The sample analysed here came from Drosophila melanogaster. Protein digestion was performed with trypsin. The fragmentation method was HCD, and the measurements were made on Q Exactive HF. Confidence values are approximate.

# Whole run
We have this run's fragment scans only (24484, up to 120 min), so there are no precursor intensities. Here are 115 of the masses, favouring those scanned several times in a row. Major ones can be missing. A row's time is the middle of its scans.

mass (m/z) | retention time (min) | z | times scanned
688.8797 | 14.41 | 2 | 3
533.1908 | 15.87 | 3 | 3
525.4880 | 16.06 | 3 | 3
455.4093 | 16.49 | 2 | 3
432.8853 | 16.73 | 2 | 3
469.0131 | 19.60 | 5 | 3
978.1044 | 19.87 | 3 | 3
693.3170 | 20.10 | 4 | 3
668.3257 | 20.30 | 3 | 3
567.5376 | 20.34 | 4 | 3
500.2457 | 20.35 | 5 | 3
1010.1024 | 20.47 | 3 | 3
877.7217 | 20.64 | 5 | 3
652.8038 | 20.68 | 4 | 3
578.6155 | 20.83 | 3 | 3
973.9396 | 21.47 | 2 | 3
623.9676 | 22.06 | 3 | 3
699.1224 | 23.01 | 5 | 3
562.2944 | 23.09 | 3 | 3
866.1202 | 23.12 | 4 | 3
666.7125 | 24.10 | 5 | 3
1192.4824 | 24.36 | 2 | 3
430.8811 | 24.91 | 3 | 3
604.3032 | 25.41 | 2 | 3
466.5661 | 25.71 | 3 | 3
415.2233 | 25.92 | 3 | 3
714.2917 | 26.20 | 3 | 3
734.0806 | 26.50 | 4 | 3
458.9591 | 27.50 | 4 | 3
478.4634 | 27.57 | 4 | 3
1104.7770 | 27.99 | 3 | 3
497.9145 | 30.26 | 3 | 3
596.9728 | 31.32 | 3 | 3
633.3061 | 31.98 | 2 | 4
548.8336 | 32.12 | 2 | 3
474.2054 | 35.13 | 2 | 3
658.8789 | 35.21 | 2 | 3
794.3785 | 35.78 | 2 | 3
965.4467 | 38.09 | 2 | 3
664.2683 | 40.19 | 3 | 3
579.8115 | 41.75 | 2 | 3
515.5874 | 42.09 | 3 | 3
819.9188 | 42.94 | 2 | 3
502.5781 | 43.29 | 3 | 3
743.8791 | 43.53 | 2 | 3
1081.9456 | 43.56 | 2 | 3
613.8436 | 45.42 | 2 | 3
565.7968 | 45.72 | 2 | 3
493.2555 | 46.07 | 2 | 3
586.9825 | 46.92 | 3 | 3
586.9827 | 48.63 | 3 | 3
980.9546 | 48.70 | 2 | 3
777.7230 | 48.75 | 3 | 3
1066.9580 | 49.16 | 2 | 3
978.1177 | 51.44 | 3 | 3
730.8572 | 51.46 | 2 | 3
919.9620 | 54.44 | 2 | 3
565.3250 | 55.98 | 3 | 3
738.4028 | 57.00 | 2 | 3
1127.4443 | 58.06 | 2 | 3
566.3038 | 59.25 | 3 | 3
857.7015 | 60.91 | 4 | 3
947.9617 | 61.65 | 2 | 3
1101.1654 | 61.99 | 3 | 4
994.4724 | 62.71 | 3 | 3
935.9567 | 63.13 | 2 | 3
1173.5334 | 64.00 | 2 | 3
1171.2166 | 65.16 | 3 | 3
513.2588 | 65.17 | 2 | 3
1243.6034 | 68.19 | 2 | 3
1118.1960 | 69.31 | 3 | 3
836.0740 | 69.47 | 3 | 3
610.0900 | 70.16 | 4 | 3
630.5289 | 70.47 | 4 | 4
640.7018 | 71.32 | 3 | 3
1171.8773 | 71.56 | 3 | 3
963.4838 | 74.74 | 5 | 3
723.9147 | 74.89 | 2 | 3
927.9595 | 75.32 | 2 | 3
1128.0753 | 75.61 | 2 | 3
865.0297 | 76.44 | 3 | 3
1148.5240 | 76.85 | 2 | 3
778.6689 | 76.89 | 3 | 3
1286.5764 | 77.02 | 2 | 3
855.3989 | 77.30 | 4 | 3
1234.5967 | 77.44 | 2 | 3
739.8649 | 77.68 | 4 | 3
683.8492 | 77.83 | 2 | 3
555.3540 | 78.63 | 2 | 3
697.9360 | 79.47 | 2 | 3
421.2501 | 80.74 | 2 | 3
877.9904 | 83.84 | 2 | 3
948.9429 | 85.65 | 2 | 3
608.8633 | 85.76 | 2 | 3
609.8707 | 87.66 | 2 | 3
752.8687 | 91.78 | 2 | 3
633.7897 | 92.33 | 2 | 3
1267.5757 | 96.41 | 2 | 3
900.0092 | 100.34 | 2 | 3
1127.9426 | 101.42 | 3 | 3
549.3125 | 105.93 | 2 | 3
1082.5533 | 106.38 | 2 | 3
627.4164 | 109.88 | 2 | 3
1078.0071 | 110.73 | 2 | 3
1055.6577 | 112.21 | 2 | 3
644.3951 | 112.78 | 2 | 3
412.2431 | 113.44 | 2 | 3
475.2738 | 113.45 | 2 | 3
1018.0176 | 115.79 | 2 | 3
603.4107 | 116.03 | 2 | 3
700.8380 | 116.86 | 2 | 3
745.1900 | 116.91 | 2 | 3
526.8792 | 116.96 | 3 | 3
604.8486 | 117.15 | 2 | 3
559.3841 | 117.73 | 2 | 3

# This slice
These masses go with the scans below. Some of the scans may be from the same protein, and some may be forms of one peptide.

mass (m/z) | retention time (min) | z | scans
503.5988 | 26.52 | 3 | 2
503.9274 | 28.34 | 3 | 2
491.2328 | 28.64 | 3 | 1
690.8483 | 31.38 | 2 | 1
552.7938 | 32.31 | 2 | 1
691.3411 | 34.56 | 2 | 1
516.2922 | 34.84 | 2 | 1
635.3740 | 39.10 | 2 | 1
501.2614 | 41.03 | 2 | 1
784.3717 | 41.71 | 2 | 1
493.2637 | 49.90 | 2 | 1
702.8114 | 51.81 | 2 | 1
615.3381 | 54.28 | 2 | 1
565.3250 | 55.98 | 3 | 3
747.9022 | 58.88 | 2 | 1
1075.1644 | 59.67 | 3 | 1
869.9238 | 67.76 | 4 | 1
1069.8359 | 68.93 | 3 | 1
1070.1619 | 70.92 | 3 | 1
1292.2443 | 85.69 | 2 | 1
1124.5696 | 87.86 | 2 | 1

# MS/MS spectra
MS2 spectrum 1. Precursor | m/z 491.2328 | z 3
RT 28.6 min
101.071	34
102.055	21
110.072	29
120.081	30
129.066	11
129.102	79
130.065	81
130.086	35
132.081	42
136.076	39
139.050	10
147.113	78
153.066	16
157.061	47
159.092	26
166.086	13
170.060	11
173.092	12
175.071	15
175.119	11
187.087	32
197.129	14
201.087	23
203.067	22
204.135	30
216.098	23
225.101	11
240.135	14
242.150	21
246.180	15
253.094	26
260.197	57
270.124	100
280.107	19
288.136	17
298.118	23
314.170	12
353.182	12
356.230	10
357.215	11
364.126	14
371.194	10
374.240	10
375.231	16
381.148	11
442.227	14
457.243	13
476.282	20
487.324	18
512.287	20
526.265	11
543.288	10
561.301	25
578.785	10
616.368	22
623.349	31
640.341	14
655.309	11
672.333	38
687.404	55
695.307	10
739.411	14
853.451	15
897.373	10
Suggested sequence: EWSDTNVQHDIK (confident, 99%)
Source protein: Endoplasmic reticulum chaperone BiP (Hsc70-3, P29844)
Fragment annotation: y1-18 = 129.102; y1 = 147.113; y2 = 260.197; y1-17 = 130.086; imm Q = 101.071; imm H = 110.072; imm W = 159.092; b2-18 = 298.118; a1 = 102.055; y4 = 512.287; a2 = 288.136; y7 = 853.451; y6 = 739.411; y5 = 640.341; y9-18^2 = 526.265; y3-18 = 357.215; y10^2 = 578.785
Probable second peptide in the scan: KQAESQIAELQVK/3 at m/z 491.28, with y2 = 246.180; y3 = 374.240; b4 = 457.243; y4 = 487.324; y5 = 616.368; b6 = 672.333; y6 = 687.404

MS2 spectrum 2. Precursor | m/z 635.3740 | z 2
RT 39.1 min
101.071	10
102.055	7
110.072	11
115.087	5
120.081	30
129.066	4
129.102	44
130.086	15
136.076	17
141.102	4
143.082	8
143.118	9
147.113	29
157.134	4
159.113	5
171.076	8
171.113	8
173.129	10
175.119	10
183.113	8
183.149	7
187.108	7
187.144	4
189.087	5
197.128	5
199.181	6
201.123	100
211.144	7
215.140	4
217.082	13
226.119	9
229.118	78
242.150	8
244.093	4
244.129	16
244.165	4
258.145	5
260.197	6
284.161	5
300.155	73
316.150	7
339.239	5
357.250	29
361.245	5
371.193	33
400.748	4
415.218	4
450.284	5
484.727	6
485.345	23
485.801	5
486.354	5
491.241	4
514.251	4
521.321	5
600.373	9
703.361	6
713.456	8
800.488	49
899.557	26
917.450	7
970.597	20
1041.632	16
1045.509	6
Suggested sequence: DLAAVSLDKPIK (confident, 99%)
Source protein: RNA helicase (Rs1, Q7JQN4)
Fragment annotation: a2 = 201.123; b2 = 229.118; b3 = 300.155; y7 = 800.488; y1-18 = 129.102; b4 = 371.193; y1 = 147.113; y3 = 357.250; y8 = 899.557; y4 = 485.345; y9 = 970.597; y10 = 1041.632; int. DK = 244.129; y1-17 = 130.086; int. AV-28 = 143.118; y5 = 600.373; int. AA = 143.082; y6 = 713.456; int. AAV = 242.150; int. AV = 171.113; int. PI-28 = 183.149; int. PI = 211.144; int. SLD = 316.150; int. VS = 187.108; y2 = 260.197; int. AA-28 = 115.087; y3-18 = 339.239; int. AVS = 258.145; int. VS-28 = 159.113; y9^2 = 485.801; y8^2 = 450.284; y10^2 = 521.321; y7^2 = 400.748; int. VSLD = 415.218

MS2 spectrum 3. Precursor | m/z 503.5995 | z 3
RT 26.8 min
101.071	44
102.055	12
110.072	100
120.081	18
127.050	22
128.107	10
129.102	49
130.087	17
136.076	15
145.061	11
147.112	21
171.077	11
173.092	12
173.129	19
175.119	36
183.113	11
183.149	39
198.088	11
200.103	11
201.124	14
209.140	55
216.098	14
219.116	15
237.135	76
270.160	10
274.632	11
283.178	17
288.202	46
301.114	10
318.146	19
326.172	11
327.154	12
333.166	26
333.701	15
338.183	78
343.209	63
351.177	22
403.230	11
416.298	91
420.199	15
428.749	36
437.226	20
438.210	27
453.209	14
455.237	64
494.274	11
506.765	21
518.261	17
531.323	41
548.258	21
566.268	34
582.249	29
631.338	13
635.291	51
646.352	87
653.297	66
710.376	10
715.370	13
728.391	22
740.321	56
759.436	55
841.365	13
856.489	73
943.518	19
Suggested sequence: HVNSQSPLDDLRK (confident, 99%)
Source protein: LD14924p (Nxf3, Q8IQK4)
Fragment annotation: imm H = 110.072; y3 = 416.298; y5 = 646.352; b2 = 237.135; y7 = 856.489; b6 = 653.297; y6 = 759.436; a2 = 209.140; b6-18 = 635.291; y1-18 = 129.102; imm Q = 101.071; y4 = 531.323; y7^2 = 428.749; b5 = 566.268; b4 = 438.210; b3-18 = 333.166; b3 = 351.177; b5-18 = 548.258; y1 = 147.112; b6-18^2 = 318.146; y8 = 943.518; y1-17 = 130.087; b4-18 = 420.199; int. SQ = 216.098; b6^2 = 327.154; b5-18^2 = 274.632; int. SQ-18 = 198.088; int. PLD = 326.172

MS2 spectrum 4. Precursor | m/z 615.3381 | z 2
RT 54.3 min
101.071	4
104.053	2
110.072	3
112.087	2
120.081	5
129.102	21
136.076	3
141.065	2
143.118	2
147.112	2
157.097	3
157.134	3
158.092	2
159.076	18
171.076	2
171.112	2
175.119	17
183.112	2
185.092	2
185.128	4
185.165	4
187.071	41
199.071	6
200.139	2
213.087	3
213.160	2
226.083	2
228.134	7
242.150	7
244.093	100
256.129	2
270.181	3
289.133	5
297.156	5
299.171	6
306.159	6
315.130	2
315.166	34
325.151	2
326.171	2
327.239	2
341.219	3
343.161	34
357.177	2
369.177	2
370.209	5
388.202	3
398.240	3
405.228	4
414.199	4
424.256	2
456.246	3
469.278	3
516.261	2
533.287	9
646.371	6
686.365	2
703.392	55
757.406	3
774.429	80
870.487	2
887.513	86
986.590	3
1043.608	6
Suggested sequence: DAGVIAGLQVMR (confident, 99%)
Source protein: Endoplasmic reticulum chaperone BiP (Hsc70-3, P29844)
Fragment annotation: b3 = 244.093; y8 = 887.513; y7 = 774.429; y6 = 703.392; b2 = 187.071; a4 = 315.166; b4 = 343.161; int. GV-28 = 129.102; a2 = 159.076; y1 = 175.119; y4 = 533.287; int. QV = 228.134; int. LQ = 242.150; y10 = 1043.608; y5 = 646.371; int. GLQ = 299.171; y2 = 306.159; int. AGLQ = 370.209; y2-17 = 289.133; imm Q = 101.071; int. IA = 185.128; y3 = 405.228; int. VI-28 = 185.165; int. GV = 157.097; y7-17 = 757.406; int. IA-28 = 157.134; int. GVI = 270.181; int. GLQV = 398.240; int. LQV = 341.219; y3-17 = 388.202; b5 = 456.246; y9 = 986.590; b3-18 = 226.083; y8-17 = 870.487; int. GL = 171.112; y1-17 = 158.092; y4-17 = 516.261; y6-17 = 686.365; imm R-17 = 112.087; int. QV-28 = 200.139; int. VI = 213.160; imm M = 104.053; int. GL-28 = 143.118; b4-18 = 325.151

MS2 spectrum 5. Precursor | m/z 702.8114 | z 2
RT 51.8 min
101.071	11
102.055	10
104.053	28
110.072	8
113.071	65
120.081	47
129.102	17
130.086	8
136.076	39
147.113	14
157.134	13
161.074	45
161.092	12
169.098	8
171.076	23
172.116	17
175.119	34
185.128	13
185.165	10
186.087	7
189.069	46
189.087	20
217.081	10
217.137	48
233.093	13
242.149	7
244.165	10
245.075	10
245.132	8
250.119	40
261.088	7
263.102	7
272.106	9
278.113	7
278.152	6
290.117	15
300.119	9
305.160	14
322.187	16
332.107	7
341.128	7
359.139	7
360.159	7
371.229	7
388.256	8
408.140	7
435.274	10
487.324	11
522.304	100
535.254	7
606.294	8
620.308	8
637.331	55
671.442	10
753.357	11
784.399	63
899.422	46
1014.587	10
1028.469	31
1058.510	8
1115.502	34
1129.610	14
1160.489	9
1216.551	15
Suggested sequence: MLDEYFAEQMK (confident, 99%)
Source protein: RNA helicase (Rs1, Q7JQN4)
Fragment annotation: a2 = 217.137; imm F = 120.081; imm Y = 136.076; imm M = 104.053; y1-18 = 129.102; y1 = 147.113; imm Q = 101.071; y6 = 753.357; imm E = 102.055; y9 = 1160.489; y1-17 = 130.086; y5 = 606.294; b2 = 245.132; y4 = 535.254; b3 = 360.159; y2 = 278.152

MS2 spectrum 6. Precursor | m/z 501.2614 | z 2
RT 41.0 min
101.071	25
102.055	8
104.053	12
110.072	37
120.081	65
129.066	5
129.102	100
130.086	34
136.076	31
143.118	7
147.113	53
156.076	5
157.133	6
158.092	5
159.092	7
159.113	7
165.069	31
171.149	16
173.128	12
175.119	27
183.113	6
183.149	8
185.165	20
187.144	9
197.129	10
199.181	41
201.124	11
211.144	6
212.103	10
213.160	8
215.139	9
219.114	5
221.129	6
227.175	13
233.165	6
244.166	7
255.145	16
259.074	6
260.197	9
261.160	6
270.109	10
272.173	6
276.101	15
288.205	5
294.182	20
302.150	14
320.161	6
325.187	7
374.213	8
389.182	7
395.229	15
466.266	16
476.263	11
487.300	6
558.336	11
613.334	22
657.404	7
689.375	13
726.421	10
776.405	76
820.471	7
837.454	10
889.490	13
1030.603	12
Suggested sequence: M[Oxidation]QIFATFK (confident, 99%)
Source protein: LD14924p (Nxf3, Q8IQK4)
Fragment annotation: y1-18 = 129.102; imm F = 120.081; y1 = 147.113; y1-17 = 130.086; imm Q = 101.071; y5 = 613.334; y2 = 294.182; y4 = 466.266; y3 = 395.229; b2 = 276.101; int. FAT-18 = 302.150; imm M = 104.053; y7-17 = 837.454; y6 = 726.421; b2-64 = 212.103; b3 = 389.182; b3-64 = 325.187; b2-17 = 259.074; int. FAT = 320.161
Probable second peptide in the scan: VVGSKPLYVALAQR/3 at m/z 500.97, with y1 = 175.119; y3 = 374.213; y4 = 487.300; y5 = 558.336; y6 = 657.404; y7 = 820.471; y9 = 1030.603

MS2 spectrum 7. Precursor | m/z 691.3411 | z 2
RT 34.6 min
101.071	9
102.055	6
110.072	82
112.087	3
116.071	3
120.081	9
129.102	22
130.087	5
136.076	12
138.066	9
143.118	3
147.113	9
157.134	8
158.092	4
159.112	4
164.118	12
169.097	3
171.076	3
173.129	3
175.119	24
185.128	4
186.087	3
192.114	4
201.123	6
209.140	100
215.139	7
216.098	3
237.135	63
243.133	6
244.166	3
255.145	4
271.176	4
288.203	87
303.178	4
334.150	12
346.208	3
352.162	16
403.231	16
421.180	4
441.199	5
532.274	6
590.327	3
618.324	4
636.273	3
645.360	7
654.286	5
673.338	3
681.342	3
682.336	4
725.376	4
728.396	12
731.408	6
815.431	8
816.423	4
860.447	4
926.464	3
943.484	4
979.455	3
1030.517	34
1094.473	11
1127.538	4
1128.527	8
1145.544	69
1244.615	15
Suggested sequence: HVN[Deamidated]SQSPLDDLR (confident, 99%)
Source protein: LD14924p (Nxf3, Q8IQK4)
Fragment annotation: a2 = 209.140; y2 = 288.203; imm H = 110.072; y10 = 1145.544; b2 = 237.135; y9 = 1030.517; y1 = 175.119; b3 = 352.162; y3 = 403.231; y11 = 1244.615; y6 = 728.396; b3-18 = 334.150; b10 = 1094.473; imm Q = 101.071; y10-17 = 1128.527; y7 = 815.431; b6 = 654.286; int. PLDD = 441.199; y10-18 = 1127.538; y1-17 = 158.092; y8 = 943.484; y2-17 = 271.176; b4-18 = 421.180; p-18^2 = 682.336; b9 = 979.455; y8-17 = 926.464; int. SQ = 216.098; b6-18 = 636.273; imm R-17 = 112.087

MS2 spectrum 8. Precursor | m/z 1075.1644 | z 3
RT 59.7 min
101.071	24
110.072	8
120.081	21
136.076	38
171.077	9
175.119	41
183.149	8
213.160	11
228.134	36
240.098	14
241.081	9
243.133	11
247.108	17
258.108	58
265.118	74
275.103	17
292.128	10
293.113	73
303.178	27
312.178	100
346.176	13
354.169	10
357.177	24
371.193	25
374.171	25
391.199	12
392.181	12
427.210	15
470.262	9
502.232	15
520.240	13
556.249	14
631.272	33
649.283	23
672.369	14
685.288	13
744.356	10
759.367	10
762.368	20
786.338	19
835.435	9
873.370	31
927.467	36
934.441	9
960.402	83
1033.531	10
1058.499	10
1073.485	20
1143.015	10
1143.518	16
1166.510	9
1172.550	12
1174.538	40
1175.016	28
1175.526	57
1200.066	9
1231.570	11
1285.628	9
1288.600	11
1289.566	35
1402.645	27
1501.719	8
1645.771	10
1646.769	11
Suggested sequence: EYVQELIGNEQQM[Oxidation]GSVLDTISSTEEDHR (confident, 99%)
Source protein: LD14924p (Nxf3, Q8IQK4)
Fragment annotation: y2 = 312.178; y8 = 960.402; a2 = 265.118; b2 = 293.113; int. QE = 258.108; y21^2 isotope = 1175.526; y1 = 175.119; y10 = 1174.538; imm Y = 136.076; int. VQ = 228.134; y11 = 1289.566; b5-18 = 631.272; y7 = 873.370; y21^2 = 1175.016; y12 = 1402.645; b3-18 = 374.171; int. QEL = 371.193; imm Q = 101.071; int. VQE = 357.177; b5 = 649.283; y9 = 1073.485; b6 = 762.368; y6 = 786.338; b2-18 = 275.103; y21-64^2 isotope = 1143.518; b4-18 = 502.232; y3 = 427.210; y4 = 556.249; int. QE-18 = 240.098; y5 = 685.288; b4 = 520.240; int. YVQ = 391.199; b3 = 392.181; y22^2 = 1231.570; y15 isotope = 1646.769; int. EL = 243.133; int. VL = 213.160; y21-64^2 = 1143.015; b6-18 = 744.356; y15 = 1645.771; int. VQEL = 470.262; y21-17^2 = 1166.510; imm H = 110.072; y13 = 1501.719

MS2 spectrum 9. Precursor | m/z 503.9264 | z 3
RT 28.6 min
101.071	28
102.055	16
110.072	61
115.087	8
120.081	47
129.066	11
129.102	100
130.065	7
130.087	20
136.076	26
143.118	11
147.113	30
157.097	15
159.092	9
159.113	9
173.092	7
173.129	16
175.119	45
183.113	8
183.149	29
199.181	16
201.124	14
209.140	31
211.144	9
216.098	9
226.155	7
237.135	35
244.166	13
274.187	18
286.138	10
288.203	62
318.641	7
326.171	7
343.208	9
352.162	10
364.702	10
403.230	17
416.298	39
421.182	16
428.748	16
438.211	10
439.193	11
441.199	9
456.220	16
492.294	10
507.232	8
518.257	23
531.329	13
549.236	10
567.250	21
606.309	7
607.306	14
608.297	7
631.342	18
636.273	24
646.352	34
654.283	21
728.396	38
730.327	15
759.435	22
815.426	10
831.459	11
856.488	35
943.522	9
Relative to scan 3, the neutral mass is about 0.98 Da heavier. Shared peaks include that scan's y1, y3, y4, y5, y6, y7, y7^2 and y8. Moved by the same mass: scan 3's b3 to 352.162, b4 to 439.193, b5 to 567.250, b6 to 654.283.
Suggested sequence: HVN[Deamidated]SQSPLDDLRK (confident, 98%)
Source protein: LD14924p (Nxf3, Q8IQK4)
Fragment annotation: y1-18 = 129.102; imm H = 110.072; y3 = 416.298; b2 = 237.135; y7 = 856.488; y5 = 646.352; a2 = 209.140; y1 = 147.113; imm Q = 101.071; b6-18 = 636.273; y6 = 759.435; b5 = 567.250; b6 = 654.283; y1-17 = 130.087; b4-18 = 421.182; y7^2 = 428.748; y4 = 531.329; b4 = 439.193; b3 = 352.162; b5-18 = 549.236; y8 = 943.522; int. PLDD = 441.199; b6-18^2 = 318.641; int. PLD = 326.171

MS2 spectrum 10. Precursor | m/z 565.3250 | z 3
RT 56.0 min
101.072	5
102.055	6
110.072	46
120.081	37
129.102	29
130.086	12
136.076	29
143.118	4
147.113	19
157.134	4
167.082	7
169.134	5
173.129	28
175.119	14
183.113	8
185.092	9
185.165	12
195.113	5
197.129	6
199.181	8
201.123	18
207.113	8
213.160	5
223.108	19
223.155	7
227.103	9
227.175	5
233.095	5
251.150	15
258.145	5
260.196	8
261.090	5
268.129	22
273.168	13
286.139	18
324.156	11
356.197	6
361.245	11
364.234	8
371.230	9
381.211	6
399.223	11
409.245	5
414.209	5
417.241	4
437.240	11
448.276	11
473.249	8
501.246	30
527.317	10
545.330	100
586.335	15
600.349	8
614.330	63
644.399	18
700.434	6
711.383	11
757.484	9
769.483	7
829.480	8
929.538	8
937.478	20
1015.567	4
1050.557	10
Suggested sequence: SYLHLPPEIVPSTLK (confident, 98%)
Source protein: Small ribosomal subunit protein eS10B (RpS10b, Q9VWG3)
Fragment annotation: y5 = 545.330; b5 = 614.330; imm H = 110.072; b4 = 501.246; y1-18 = 129.102; imm Y = 136.076; int. PST-18 = 268.129; b8 = 937.478; y1 = 147.113; a2 = 223.108; int. PST = 286.139; y6 = 644.399; int. LH = 251.150; a5 = 586.335; y5^2 = 273.168; y1-17 = 130.086; int. IV-28 = 185.165; int. PSTL = 399.223; int. LPPE = 437.240; b6 = 711.383; y3 = 361.245; y4 = 448.276; int. PPE = 324.156; y5-18 = 527.317; b9 = 1050.557; y7 = 757.484; int. PE = 227.103; int. PS = 185.092; int. LHL = 364.234; y2 = 260.196; a4 = 473.249; int. PS-18 = 167.082; int. LH-28 = 223.155; b6^2 = 356.197; imm E = 102.055; int. VP = 197.129; int. IV = 213.160; b2-18 = 233.095; int. PP = 195.113; int. VP-28 = 169.134

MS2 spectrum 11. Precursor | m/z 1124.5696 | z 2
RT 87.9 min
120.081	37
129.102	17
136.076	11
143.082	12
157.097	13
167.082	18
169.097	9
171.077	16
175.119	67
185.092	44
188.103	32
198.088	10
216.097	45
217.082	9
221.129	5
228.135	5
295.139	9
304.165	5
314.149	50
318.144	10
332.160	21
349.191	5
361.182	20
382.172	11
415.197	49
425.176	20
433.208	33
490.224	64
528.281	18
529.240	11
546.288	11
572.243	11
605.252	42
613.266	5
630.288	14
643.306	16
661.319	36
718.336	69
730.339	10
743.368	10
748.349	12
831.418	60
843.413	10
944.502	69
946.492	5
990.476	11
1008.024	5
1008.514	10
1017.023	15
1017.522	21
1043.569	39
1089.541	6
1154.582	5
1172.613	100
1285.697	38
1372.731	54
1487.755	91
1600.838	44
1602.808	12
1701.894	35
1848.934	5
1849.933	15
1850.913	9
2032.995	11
Suggested sequence: NTPSFTLDSIEVLILDEADR (confident, 99%)
Source protein: RNA helicase (Rs1, Q7JQN4)
Fragment annotation: y10 = 1172.613; y13 = 1487.755; y6 = 718.336; y8 = 944.502; y1 = 175.119; y4 = 490.224; y7 = 831.418; y12 = 1372.731; int. PSF-18 = 314.149; b2 = 216.097; int. PS = 185.092; y14 = 1600.838; y5 = 605.252; y9 = 1043.569; y11 = 1285.697; imm F = 120.081; int. PSFTLD = 661.319; y15 = 1701.894; int. TPSF = 433.208; a2 = 188.103; y18^2 isotope = 1017.522; int. PSF = 332.160; y3 = 361.182; int. PS-18 = 167.082; y18^2 = 1017.023; b6-18 = 630.288; int. PS-28 = 157.097; b5-18 = 529.240; int. PSFTL = 546.288; b4-18 = 382.172; y18-17^2 = 1008.514; b2-18 = 198.088; b7-18 = 743.368; b3-18 = 295.139; y18-18^2 = 1008.024

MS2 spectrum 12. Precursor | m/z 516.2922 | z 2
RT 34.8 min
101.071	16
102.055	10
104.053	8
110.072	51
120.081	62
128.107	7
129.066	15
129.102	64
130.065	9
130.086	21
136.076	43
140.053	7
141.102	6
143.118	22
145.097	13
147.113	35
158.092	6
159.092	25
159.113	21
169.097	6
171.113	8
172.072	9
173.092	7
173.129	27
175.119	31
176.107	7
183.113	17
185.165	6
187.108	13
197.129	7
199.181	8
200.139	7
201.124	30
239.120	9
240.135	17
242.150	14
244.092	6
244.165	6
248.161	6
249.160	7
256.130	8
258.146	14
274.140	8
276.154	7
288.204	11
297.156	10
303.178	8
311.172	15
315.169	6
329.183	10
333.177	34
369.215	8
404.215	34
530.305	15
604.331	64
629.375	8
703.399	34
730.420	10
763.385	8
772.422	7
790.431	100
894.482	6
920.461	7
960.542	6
Suggested sequence: AGISVSLAGEK (confident, 99%)
Source protein: RNA helicase (Rs1, Q7JQN4)
Fragment annotation: y8 = 790.431; y6 = 604.331; y1-18 = 129.102; y1 = 147.113; y4 = 404.215; y3 = 333.177; y7 = 703.399; y1-17 = 130.086; a2 = 101.071; b2 = 129.066; b4-18 = 311.172; y2-18 = 258.146; b3 = 242.150; b4 = 329.183; imm E = 102.055; int. SVS = 274.140; int. SVS-18 = 256.130; y2 = 276.154; y8-18 = 772.422; y3-18 = 315.169; y10 = 960.542

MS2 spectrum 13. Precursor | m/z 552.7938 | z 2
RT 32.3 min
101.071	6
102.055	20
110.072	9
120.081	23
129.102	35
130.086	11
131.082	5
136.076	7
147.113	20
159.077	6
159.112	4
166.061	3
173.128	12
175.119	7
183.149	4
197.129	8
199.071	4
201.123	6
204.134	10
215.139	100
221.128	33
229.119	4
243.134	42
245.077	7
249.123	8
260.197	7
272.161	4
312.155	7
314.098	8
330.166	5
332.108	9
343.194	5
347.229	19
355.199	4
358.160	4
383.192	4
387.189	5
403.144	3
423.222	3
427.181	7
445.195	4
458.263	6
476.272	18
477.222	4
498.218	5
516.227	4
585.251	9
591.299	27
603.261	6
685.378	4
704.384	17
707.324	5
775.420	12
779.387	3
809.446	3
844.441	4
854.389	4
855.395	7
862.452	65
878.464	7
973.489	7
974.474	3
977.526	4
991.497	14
Suggested sequence: LESAIDESIK (confident, 99%)
Source protein: Endoplasmic reticulum chaperone BiP (Hsc70-3, P29844)
Fragment annotation: a2 = 215.139; y8 = 862.452; b2 = 243.134; y1-18 = 129.102; y5 = 591.299; imm E = 102.055; y1 = 147.113; y3 = 347.229; y4 = 476.272; y6 = 704.384; y9 = 991.497; int. SI-28 = 173.128; y7 = 775.420; y1-17 = 130.086; int. DES = 332.108; int. DES-18 = 314.098; y2 = 260.197; y9-18 = 973.489; int. DE = 245.077; b3-18 = 312.155; int. SA = 159.077; int. SI = 201.123; y4-18 = 458.263; b3 = 330.166; int. SAID = 387.189; int. SA-28 = 131.082; y8-18 = 844.441; int. ID = 229.119; b4-18 = 383.192; int. IDE = 358.160; int. IDES = 445.195; int. SAI = 272.161; y9-17 = 974.474

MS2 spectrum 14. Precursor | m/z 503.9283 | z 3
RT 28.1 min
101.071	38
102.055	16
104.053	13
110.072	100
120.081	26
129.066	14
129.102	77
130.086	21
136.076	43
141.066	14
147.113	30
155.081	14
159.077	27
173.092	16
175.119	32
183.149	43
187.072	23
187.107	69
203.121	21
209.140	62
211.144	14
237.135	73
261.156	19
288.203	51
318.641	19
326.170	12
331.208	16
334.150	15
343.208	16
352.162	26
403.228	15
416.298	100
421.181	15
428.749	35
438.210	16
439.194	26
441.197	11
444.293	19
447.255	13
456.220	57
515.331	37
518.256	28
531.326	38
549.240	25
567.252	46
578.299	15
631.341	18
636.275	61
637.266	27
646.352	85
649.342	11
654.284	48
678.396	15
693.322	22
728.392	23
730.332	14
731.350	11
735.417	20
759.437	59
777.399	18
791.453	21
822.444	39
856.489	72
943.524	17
Same precursor as scan 9. Recurring here: that scan's y1, y3, y4, y5, y6, y7, y7^2 and y8.
Suggested sequence: HVN[Deamidated]SQSPLDDLRK (confident, 99%)
Source protein: LD14924p (Nxf3, Q8IQK4)
Fragment annotation: y3 = 416.298; imm H = 110.072; y5 = 646.352; y1-18 = 129.102; b2 = 237.135; y7 = 856.489; a2 = 209.140; b6-18 = 636.275; y6 = 759.437; b6 = 654.284; b5 = 567.252; int. PL-28 = 183.149; y4 = 531.326; imm Q = 101.071; y7^2 = 428.749; y1 = 147.113; b3 = 352.162; b4 = 439.194; b5-18 = 549.240; y1-17 = 130.086; b6-18^2 = 318.641; y8 = 943.524; b4-18 = 421.181; b3-18 = 334.150; int. PL = 211.144; int. PLD = 326.170; int. PLDD = 441.197

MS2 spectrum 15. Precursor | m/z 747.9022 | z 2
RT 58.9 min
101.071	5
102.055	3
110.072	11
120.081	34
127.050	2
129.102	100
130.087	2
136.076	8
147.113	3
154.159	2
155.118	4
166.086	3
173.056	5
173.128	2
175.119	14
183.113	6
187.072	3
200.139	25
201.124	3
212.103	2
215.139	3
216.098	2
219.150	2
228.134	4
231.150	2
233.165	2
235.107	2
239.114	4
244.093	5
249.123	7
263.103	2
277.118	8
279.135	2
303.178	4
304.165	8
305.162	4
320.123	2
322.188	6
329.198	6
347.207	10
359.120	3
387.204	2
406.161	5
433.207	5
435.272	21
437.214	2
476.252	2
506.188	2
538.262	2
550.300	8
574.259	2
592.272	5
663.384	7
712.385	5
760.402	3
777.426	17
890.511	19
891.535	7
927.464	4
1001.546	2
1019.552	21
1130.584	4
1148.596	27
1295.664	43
Suggested sequence: AKFEELNLDLFR (confident, 99%)
Source protein: Endoplasmic reticulum chaperone BiP (Hsc70-3, P29844)
Fragment annotation: y10 = 1295.664; imm F = 120.081; y9 = 1148.596; b2 = 200.139; y3 = 435.272; y8 = 1019.552; y7 = 890.511; y6 = 777.426; y1 = 175.119; b3 = 347.207; int. FE = 277.118; y4 = 550.300; int. FE-28 = 249.123; y5 = 663.384; b2-17 = 183.113; b3-18 = 329.198; y2 = 322.188; int. FEE = 406.161; y11^2 = 712.385; int. LN = 228.134; y9-18 = 1130.584; y2-17 = 305.162; y6-17 = 760.402; imm E = 102.055; b4 = 476.252; y8-18 = 1001.546

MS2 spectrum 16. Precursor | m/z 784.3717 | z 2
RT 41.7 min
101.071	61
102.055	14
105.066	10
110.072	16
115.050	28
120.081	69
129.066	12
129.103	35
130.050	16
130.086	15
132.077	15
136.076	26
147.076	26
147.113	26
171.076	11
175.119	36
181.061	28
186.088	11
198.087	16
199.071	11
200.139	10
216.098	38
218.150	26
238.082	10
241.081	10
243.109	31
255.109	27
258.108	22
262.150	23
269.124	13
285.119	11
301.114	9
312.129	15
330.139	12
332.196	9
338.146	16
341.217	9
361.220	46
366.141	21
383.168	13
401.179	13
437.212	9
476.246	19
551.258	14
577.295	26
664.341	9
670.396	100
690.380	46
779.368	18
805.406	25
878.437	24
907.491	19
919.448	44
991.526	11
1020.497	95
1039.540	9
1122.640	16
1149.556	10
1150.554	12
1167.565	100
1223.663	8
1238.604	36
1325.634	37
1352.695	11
Suggested sequence: GGQSAFTNDLTDVSR (confident, 99%)
Source protein: RNA helicase (Rs1, Q7JQN4)
Fragment annotation: y10 = 1167.565; y9 = 1020.497; imm F = 120.081; imm Q = 101.071; y6 = 690.380; y3 = 361.220; y8 = 919.448; int. QS = 216.098; y12 = 1325.634; y1 = 175.119; y11 = 1238.604; b3 = 243.109; b2 = 115.050; y5 = 577.295; y7 = 805.406; y2 = 262.150; y4 = 476.246; int. QS-18 = 198.087; b4-18 = 312.129; b5-18 = 383.168; b5 = 401.179; b4 = 330.139; y10-18 isotope = 1150.554; int. GQ = 186.088; y10-18 = 1149.556

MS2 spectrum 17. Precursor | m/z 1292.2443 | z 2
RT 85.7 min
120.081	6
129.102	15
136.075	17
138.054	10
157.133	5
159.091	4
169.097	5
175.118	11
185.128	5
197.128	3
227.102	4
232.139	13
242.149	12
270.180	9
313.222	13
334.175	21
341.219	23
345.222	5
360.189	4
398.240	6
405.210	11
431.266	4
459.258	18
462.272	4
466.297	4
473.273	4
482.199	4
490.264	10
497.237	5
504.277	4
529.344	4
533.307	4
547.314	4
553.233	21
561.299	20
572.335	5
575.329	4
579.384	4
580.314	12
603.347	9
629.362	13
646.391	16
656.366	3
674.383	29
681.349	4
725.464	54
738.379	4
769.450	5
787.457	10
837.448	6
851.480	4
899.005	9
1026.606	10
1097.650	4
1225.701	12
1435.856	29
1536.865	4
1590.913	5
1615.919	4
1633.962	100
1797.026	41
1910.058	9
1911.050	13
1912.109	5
Suggested sequence: AIGVLGYIYPTPIQASTIPVALLGR (probable, 90%)
Source protein: RNA helicase (Rs1, Q7JQN4)
Fragment annotation: y16 = 1633.962; y7 = 725.464; y17 = 1797.026; b7 = 674.383; y14 = 1435.856; b4 = 341.219; int. LGY = 334.175; imm Y = 136.075; a7 = 646.391; y2 = 232.139; a4 = 313.222; b3 = 242.149; y1 = 175.118; int. IGV = 270.180; y17^2 = 899.005; int. GYIY = 497.237; b2 = 185.128; y3 = 345.222; a2 = 157.133; b8-18 = 769.450; y11 = 1097.650; y5 = 529.344; int. PV = 197.128; b7-18 = 656.366

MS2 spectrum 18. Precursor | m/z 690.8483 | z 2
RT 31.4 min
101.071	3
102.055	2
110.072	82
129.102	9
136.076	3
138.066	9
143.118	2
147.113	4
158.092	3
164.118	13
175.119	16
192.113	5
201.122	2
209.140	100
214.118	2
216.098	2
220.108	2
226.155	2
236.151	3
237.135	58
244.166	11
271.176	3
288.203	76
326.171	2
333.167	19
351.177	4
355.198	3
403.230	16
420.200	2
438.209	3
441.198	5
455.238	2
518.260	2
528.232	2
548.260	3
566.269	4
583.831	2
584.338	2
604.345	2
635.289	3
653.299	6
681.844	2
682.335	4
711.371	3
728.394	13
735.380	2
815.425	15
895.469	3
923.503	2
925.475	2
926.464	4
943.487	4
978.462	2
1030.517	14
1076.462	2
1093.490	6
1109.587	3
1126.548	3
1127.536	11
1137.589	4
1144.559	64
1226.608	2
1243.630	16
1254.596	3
Relative to scan 7, this peptide measures about 0.99 Da lighter. Recurring here: that scan's b2, y1, y2, y3, y6, y7, y8 and y9. Shifted by that mass: scan 7's b3 to 351.177, b6 to 653.299, b9 to 978.462, b10 to 1093.490, y10 to 1144.559.
Suggested sequence: HVNSQSPLDDLR (confident, 99%)
Source protein: LD14924p (Nxf3, Q8IQK4)
Fragment annotation: a2 = 209.140; imm H = 110.072; y2 = 288.203; y10 = 1144.559; b2 = 237.135; b3-18 = 333.167; y1 = 175.119; y3 = 403.230; y11 = 1243.630; y7 = 815.425; y9 = 1030.517; y6 = 728.394; y10-17 = 1127.536; b10 = 1093.490; b6 = 653.299; int. PLDD = 441.198; p-17^2 = 682.335; b3 = 351.177; y8 = 943.487; y8-17 = 926.464; b5 = 566.269; y2-17 = 271.176; y10-18 = 1126.548; y6-17 = 711.371; b6-18 = 635.289; b4 = 438.209; b5-18 = 548.260; imm Q = 101.071; y1-17 = 158.092; p-18^2 = 681.844; b9 = 978.462; int. VN = 214.118; b10-17 = 1076.462; y11-17 = 1226.608; int. PLD = 326.171; y4 = 518.260; b4-18 = 420.200; y8-18 = 925.475; int. SQ = 216.098

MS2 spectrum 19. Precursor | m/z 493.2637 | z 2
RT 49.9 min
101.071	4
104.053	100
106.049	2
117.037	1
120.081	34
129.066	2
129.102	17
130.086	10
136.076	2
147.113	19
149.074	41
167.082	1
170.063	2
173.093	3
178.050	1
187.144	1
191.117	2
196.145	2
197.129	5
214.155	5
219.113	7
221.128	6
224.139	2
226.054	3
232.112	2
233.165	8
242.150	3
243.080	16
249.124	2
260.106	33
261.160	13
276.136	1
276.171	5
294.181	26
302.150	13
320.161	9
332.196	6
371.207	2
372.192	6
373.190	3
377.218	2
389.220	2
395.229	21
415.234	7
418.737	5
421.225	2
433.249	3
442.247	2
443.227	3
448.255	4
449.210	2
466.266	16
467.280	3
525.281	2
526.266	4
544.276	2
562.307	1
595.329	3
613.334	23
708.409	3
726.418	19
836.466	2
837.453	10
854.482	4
Compared with scan 6, this peptide measures about 16.00 Da lighter. Recurring here: scan 6's y1, y2, y3, y4, y5 and y6. Shifted by that mass: that scan's b2 to 260.106, b3 to 373.190.
Suggested sequence: MQIFATFK (confident, 99%)
Source protein: LD14924p (Nxf3, Q8IQK4)
Fragment annotation: imm M = 104.053; imm F = 120.081; b2 = 260.106; y2 = 294.181; y5 = 613.334; y3 = 395.229; y6 = 726.418; y1 = 147.113; y1-18 = 129.102; y4 = 466.266; b2-17 = 243.080; int. FAT-18 = 302.150; int. IF = 261.160; y7-17 = 837.453; y1-17 = 130.086; int. FAT = 320.161; int. IF-28 = 233.165; int. FA = 219.113; int. IFA = 332.196; int. TF-28 = 221.128; y2-18 = 276.171; int. QI-28 = 214.155; y7-18^2 = 418.737; y4-18 = 448.255; y7 = 854.482; imm Q = 101.071; int. QI = 242.150; b3 = 373.190; int. AT = 173.093; y6-18 = 708.409; y5-18 = 595.329; int. FA-28 = 191.117; int. QIF = 389.220; y3-18 = 377.218; int. TF = 249.124; a2 = 232.112; y7-18 = 836.466

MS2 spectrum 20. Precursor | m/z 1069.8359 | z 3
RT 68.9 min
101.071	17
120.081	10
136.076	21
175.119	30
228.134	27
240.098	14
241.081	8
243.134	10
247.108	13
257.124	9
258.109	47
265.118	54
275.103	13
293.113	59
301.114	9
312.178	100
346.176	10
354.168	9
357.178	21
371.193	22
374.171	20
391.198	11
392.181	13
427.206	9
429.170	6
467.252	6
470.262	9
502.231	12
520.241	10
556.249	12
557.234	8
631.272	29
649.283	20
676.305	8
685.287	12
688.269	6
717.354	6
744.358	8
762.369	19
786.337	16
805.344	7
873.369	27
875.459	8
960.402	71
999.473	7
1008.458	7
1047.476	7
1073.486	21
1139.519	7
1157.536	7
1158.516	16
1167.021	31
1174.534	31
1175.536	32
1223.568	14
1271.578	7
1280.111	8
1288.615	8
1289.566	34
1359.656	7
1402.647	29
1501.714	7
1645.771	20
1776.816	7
Relative to scan 8, this peptide measures about 15.99 Da lighter. Recurring here: scan 8's y7, y8, y9, y10, y11, y12, y13 and y15. Moved by the same mass, divided by the ion's charge: scan 8's y21^2 to 1167.021, y22^2 to 1223.568.
Suggested sequence: EYVQELIGNEQQMGSVLDTISSTEEDHR (confident, 99%)
Source protein: LD14924p (Nxf3, Q8IQK4)
Fragment annotation: y2 = 312.178; y8 = 960.402; b2 = 293.113; a2 = 265.118; int. QE = 258.109; y11 = 1289.566; y10 isotope = 1175.536; y10 = 1174.534; y21^2 = 1167.021; y1 = 175.119; y12 = 1402.647; b5-18 = 631.272; int. VQ = 228.134; y7 = 873.369; int. QEL = 371.193; imm Y = 136.076; y9 = 1073.486; int. VQE = 357.178; b3-18 = 374.171; y15 = 1645.771; b5 = 649.283; b6 = 762.369; imm Q = 101.071; y6 = 786.337; int. QE-18 = 240.098; y22^2 = 1223.568; b2-18 = 275.103; b3 = 392.181; b4-18 = 502.231; y4 = 556.249; y5 = 685.287; int. YVQ = 391.198; b4 = 520.241; int. EL = 243.134; y3 = 427.206; int. VQEL = 470.262; int. GNE = 301.114; int. QQ = 257.124; b7 = 875.459; b6-18 = 744.358; y23^2 = 1280.111; y18-17^2 = 1008.458; y13 = 1501.714; y16 = 1776.816; b10-18 = 1157.536; int. GNEQ = 429.170

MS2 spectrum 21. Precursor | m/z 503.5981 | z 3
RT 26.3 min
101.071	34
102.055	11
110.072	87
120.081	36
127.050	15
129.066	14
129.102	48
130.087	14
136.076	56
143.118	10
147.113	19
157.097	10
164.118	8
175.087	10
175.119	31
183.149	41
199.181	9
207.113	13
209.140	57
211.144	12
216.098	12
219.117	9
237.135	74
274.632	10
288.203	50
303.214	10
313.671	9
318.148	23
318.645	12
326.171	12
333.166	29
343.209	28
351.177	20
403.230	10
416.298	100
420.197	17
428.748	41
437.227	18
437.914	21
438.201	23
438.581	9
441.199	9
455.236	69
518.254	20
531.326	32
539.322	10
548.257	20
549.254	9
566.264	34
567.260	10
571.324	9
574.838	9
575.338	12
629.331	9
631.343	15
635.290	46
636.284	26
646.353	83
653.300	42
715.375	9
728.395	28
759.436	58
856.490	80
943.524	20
Same precursor as scan 3. The peaks in common include that scan's y1, y3, y4, y5, y6, y7, y7^2 and y8.
Suggested sequence: HVNSQSPLDDLRK (confident, 99%)
Source protein: LD14924p (Nxf3, Q8IQK4)
Fragment annotation: y3 = 416.298; imm H = 110.072; y5 = 646.353; y7 = 856.490; b2 = 237.135; y6 = 759.436; a2 = 209.140; y1-18 = 129.102; b6-18 = 635.290; b6 = 653.300; y7^2 = 428.748; int. PL-28 = 183.149; b5 = 566.264; imm Q = 101.071; y4 = 531.326; b3-18 = 333.166; b6-18^2 = 318.148; b3 = 351.177; b5-18 = 548.257; y8 = 943.524; y1 = 147.113; b4-18 = 420.197; y1-17 = 130.087; int. PL = 211.144; int. PLD = 326.171; int. SQ = 216.098; b5-18^2 = 274.632; y2 = 303.214; int. PLDD = 441.199; y5-17 = 629.331

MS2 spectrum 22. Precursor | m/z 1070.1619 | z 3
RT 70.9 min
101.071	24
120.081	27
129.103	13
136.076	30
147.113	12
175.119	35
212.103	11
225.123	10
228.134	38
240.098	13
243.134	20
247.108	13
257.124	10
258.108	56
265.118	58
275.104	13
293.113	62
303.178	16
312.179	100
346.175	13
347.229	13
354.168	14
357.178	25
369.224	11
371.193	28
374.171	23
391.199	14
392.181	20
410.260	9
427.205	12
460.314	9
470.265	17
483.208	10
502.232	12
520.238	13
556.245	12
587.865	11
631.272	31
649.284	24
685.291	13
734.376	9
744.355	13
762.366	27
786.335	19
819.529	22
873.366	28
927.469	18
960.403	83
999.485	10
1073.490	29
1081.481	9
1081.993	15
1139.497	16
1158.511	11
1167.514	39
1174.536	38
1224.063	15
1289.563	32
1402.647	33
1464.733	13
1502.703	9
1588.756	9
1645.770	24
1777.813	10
Compared with scan 20, this peptide measures about 0.98 Da heavier. Recurring here: that scan's y6, y7, y8, y9, y10, y11, y12 and y15. Moved by the same mass, divided by the ion's charge: that scan's y21^2 to 1167.514, y22^2 to 1224.063.
Suggested sequence: EYVQELIGN[Deamidated]EQQMGSVLDTISSTEEDHR (probable, 85%); else EYVQELIGNEQ[Deamidated]QMGSVLDTISSTEEDHR (unlikely, 5%); else EYVQELIGNEQQ[Deamidated]MGSVLDTISSTEEDHR (unlikely, 5%)
Same sequence; the site is what is uncertain.
Source protein: LD14924p (Nxf3, Q8IQK4)
Fragment annotation for the first candidate: y2 = 312.179; y8 = 960.403; b2 = 293.113; a2 = 265.118; int. QE = 258.108; y21^2 = 1167.514; int. VQ = 228.134; y10 = 1174.536; y1 = 175.119; y12 = 1402.647; y11 = 1289.563; b5-18 = 631.272; imm Y = 136.076; y9 = 1073.490; int. QEL = 371.193; y7 = 873.366; b6 = 762.366; int. VQE = 357.178; b5 = 649.284; imm Q = 101.071; y15 = 1645.770; b3-18 = 374.171; b3 = 392.181; int. EL = 243.134; y6 = 786.335; int. VQEL = 470.265; y22^2 = 1224.063; int. YVQ = 391.199; y5 = 685.291; b2-18 = 275.104; b4 = 520.238; int. QE-18 = 240.098; b6-18 = 744.355; b4-18 = 502.232; y4 = 556.245; y3 = 427.205; int. EL-18 = 225.123; int. QQ = 257.124; a6 = 734.376; y19^2 = 1081.481; y14 = 1588.756

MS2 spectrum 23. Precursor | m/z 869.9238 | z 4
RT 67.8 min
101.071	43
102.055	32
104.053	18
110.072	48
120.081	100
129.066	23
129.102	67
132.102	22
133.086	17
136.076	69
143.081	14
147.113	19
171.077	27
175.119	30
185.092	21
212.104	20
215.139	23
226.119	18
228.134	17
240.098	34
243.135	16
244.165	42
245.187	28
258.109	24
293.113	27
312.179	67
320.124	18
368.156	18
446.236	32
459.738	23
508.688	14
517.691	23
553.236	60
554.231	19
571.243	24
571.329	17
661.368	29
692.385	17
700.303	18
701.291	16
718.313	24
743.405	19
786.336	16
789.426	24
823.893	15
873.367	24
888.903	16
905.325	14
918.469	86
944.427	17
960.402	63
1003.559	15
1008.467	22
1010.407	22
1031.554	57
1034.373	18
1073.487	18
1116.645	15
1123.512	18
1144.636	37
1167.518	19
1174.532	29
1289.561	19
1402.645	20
Relative to scan 20, this peptide measures about 269.18 Da heavier. The peaks in common include that scan's y2, y6, y7, y8, y9, y10, y11 and y12. Shifted by that mass: that scan's b3 to 661.368 (b5 here), b4 to 789.426 (b6 here), b5 to 918.469 (b7 here), b6 to 1031.554 (b8 here), b7 to 1144.636 (b9 here).
Suggested sequence: IREYVQELIGNEQQMGSVLDTISSTEEDHR (confident, 99%)
Source protein: LD14924p (Nxf3, Q8IQK4)
Fragment annotation: b7 = 918.469; imm Y = 136.076; y2 = 312.179; y8 = 960.402; b8 = 1031.554; imm H = 110.072; imm Q = 101.071; b9 = 1144.636; int. QE-18 = 240.098; imm E = 102.055; y1 = 175.119; b5 = 661.368; y10 = 1174.532; int. EY = 293.113; int. QE = 258.109; y7 = 873.367; b6 = 789.426; int. TI = 215.139; b7^2 = 459.738; y12 = 1402.645; y11 = 1289.561; y9 = 1073.487; imm M = 104.053; y17-17^2 = 944.427; int. VQ = 228.134; int. EL = 243.135; y16^2 = 888.903; y6 = 786.336; a9 = 1116.645; a8 = 1003.559

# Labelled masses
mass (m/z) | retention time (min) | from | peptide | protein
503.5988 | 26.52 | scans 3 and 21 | HVNSQSPLDDLRK | Nxf3
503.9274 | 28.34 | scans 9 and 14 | HVN[Deamidated]SQSPLDDLRK | Nxf3
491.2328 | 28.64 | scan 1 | EWSDTNVQHDIK | Hsc70-3
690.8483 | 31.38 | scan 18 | HVNSQSPLDDLR | Nxf3
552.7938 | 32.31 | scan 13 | LESAIDESIK | Hsc70-3
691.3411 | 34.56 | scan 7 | HVN[Deamidated]SQSPLDDLR | Nxf3
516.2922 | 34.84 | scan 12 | AGISVSLAGEK | Rs1
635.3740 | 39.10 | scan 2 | DLAAVSLDKPIK | Rs1
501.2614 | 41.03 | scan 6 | M[Oxidation]QIFATFK | Nxf3
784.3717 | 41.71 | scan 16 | GGQSAFTNDLTDVSR | Rs1
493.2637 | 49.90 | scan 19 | MQIFATFK | Nxf3
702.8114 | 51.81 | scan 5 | MLDEYFAEQMK | Rs1
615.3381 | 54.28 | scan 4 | DAGVIAGLQVMR | Hsc70-3
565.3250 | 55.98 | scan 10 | SYLHLPPEIVPSTLK | RpS10b
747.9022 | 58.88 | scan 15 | AKFEELNLDLFR | Hsc70-3
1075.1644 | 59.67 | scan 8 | EYVQELIGNEQQM[Oxidation]GSVLDTISSTEEDHR | Nxf3
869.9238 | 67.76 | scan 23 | IREYVQELIGNEQQMGSVLDTISSTEEDHR | Nxf3
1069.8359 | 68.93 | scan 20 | EYVQELIGNEQQMGSVLDTISSTEEDHR | Nxf3
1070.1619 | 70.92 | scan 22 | EYVQELIGN[Deamidated]EQQMGSVLDTISSTEEDHR (site uncertain) | Nxf3
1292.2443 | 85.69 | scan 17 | AIGVLGYIYPTPIQASTIPVALLGR | Rs1
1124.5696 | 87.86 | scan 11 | NTPSFTLDSIEVLILDEADR | Rs1

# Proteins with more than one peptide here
- Scans 1, 4, 13 and 15: 4 peptides of Endoplasmic reticulum chaperone BiP (Hsc70-3, P29844). These scans cover residues 103-114, 186-197, 325-336 and 594-603 of its 656 residues.
- Scans 2, 5, 11, 12, 16 and 17: 6 peptides of RNA helicase (Rs1, Q7JQN4). These scans cover residues 171-195, 296-326, 351-362, 500-510 and 711-725 of its 782 residues.
- Scans 3, 6, 7, 8, 9, 14, 18, 19, 20, 21, 22 and 23: 5 peptides of LD14924p (Nxf3, Q8IQK4). These scans cover residues 1-8, 23-35 and 43-72 of its 615 residues.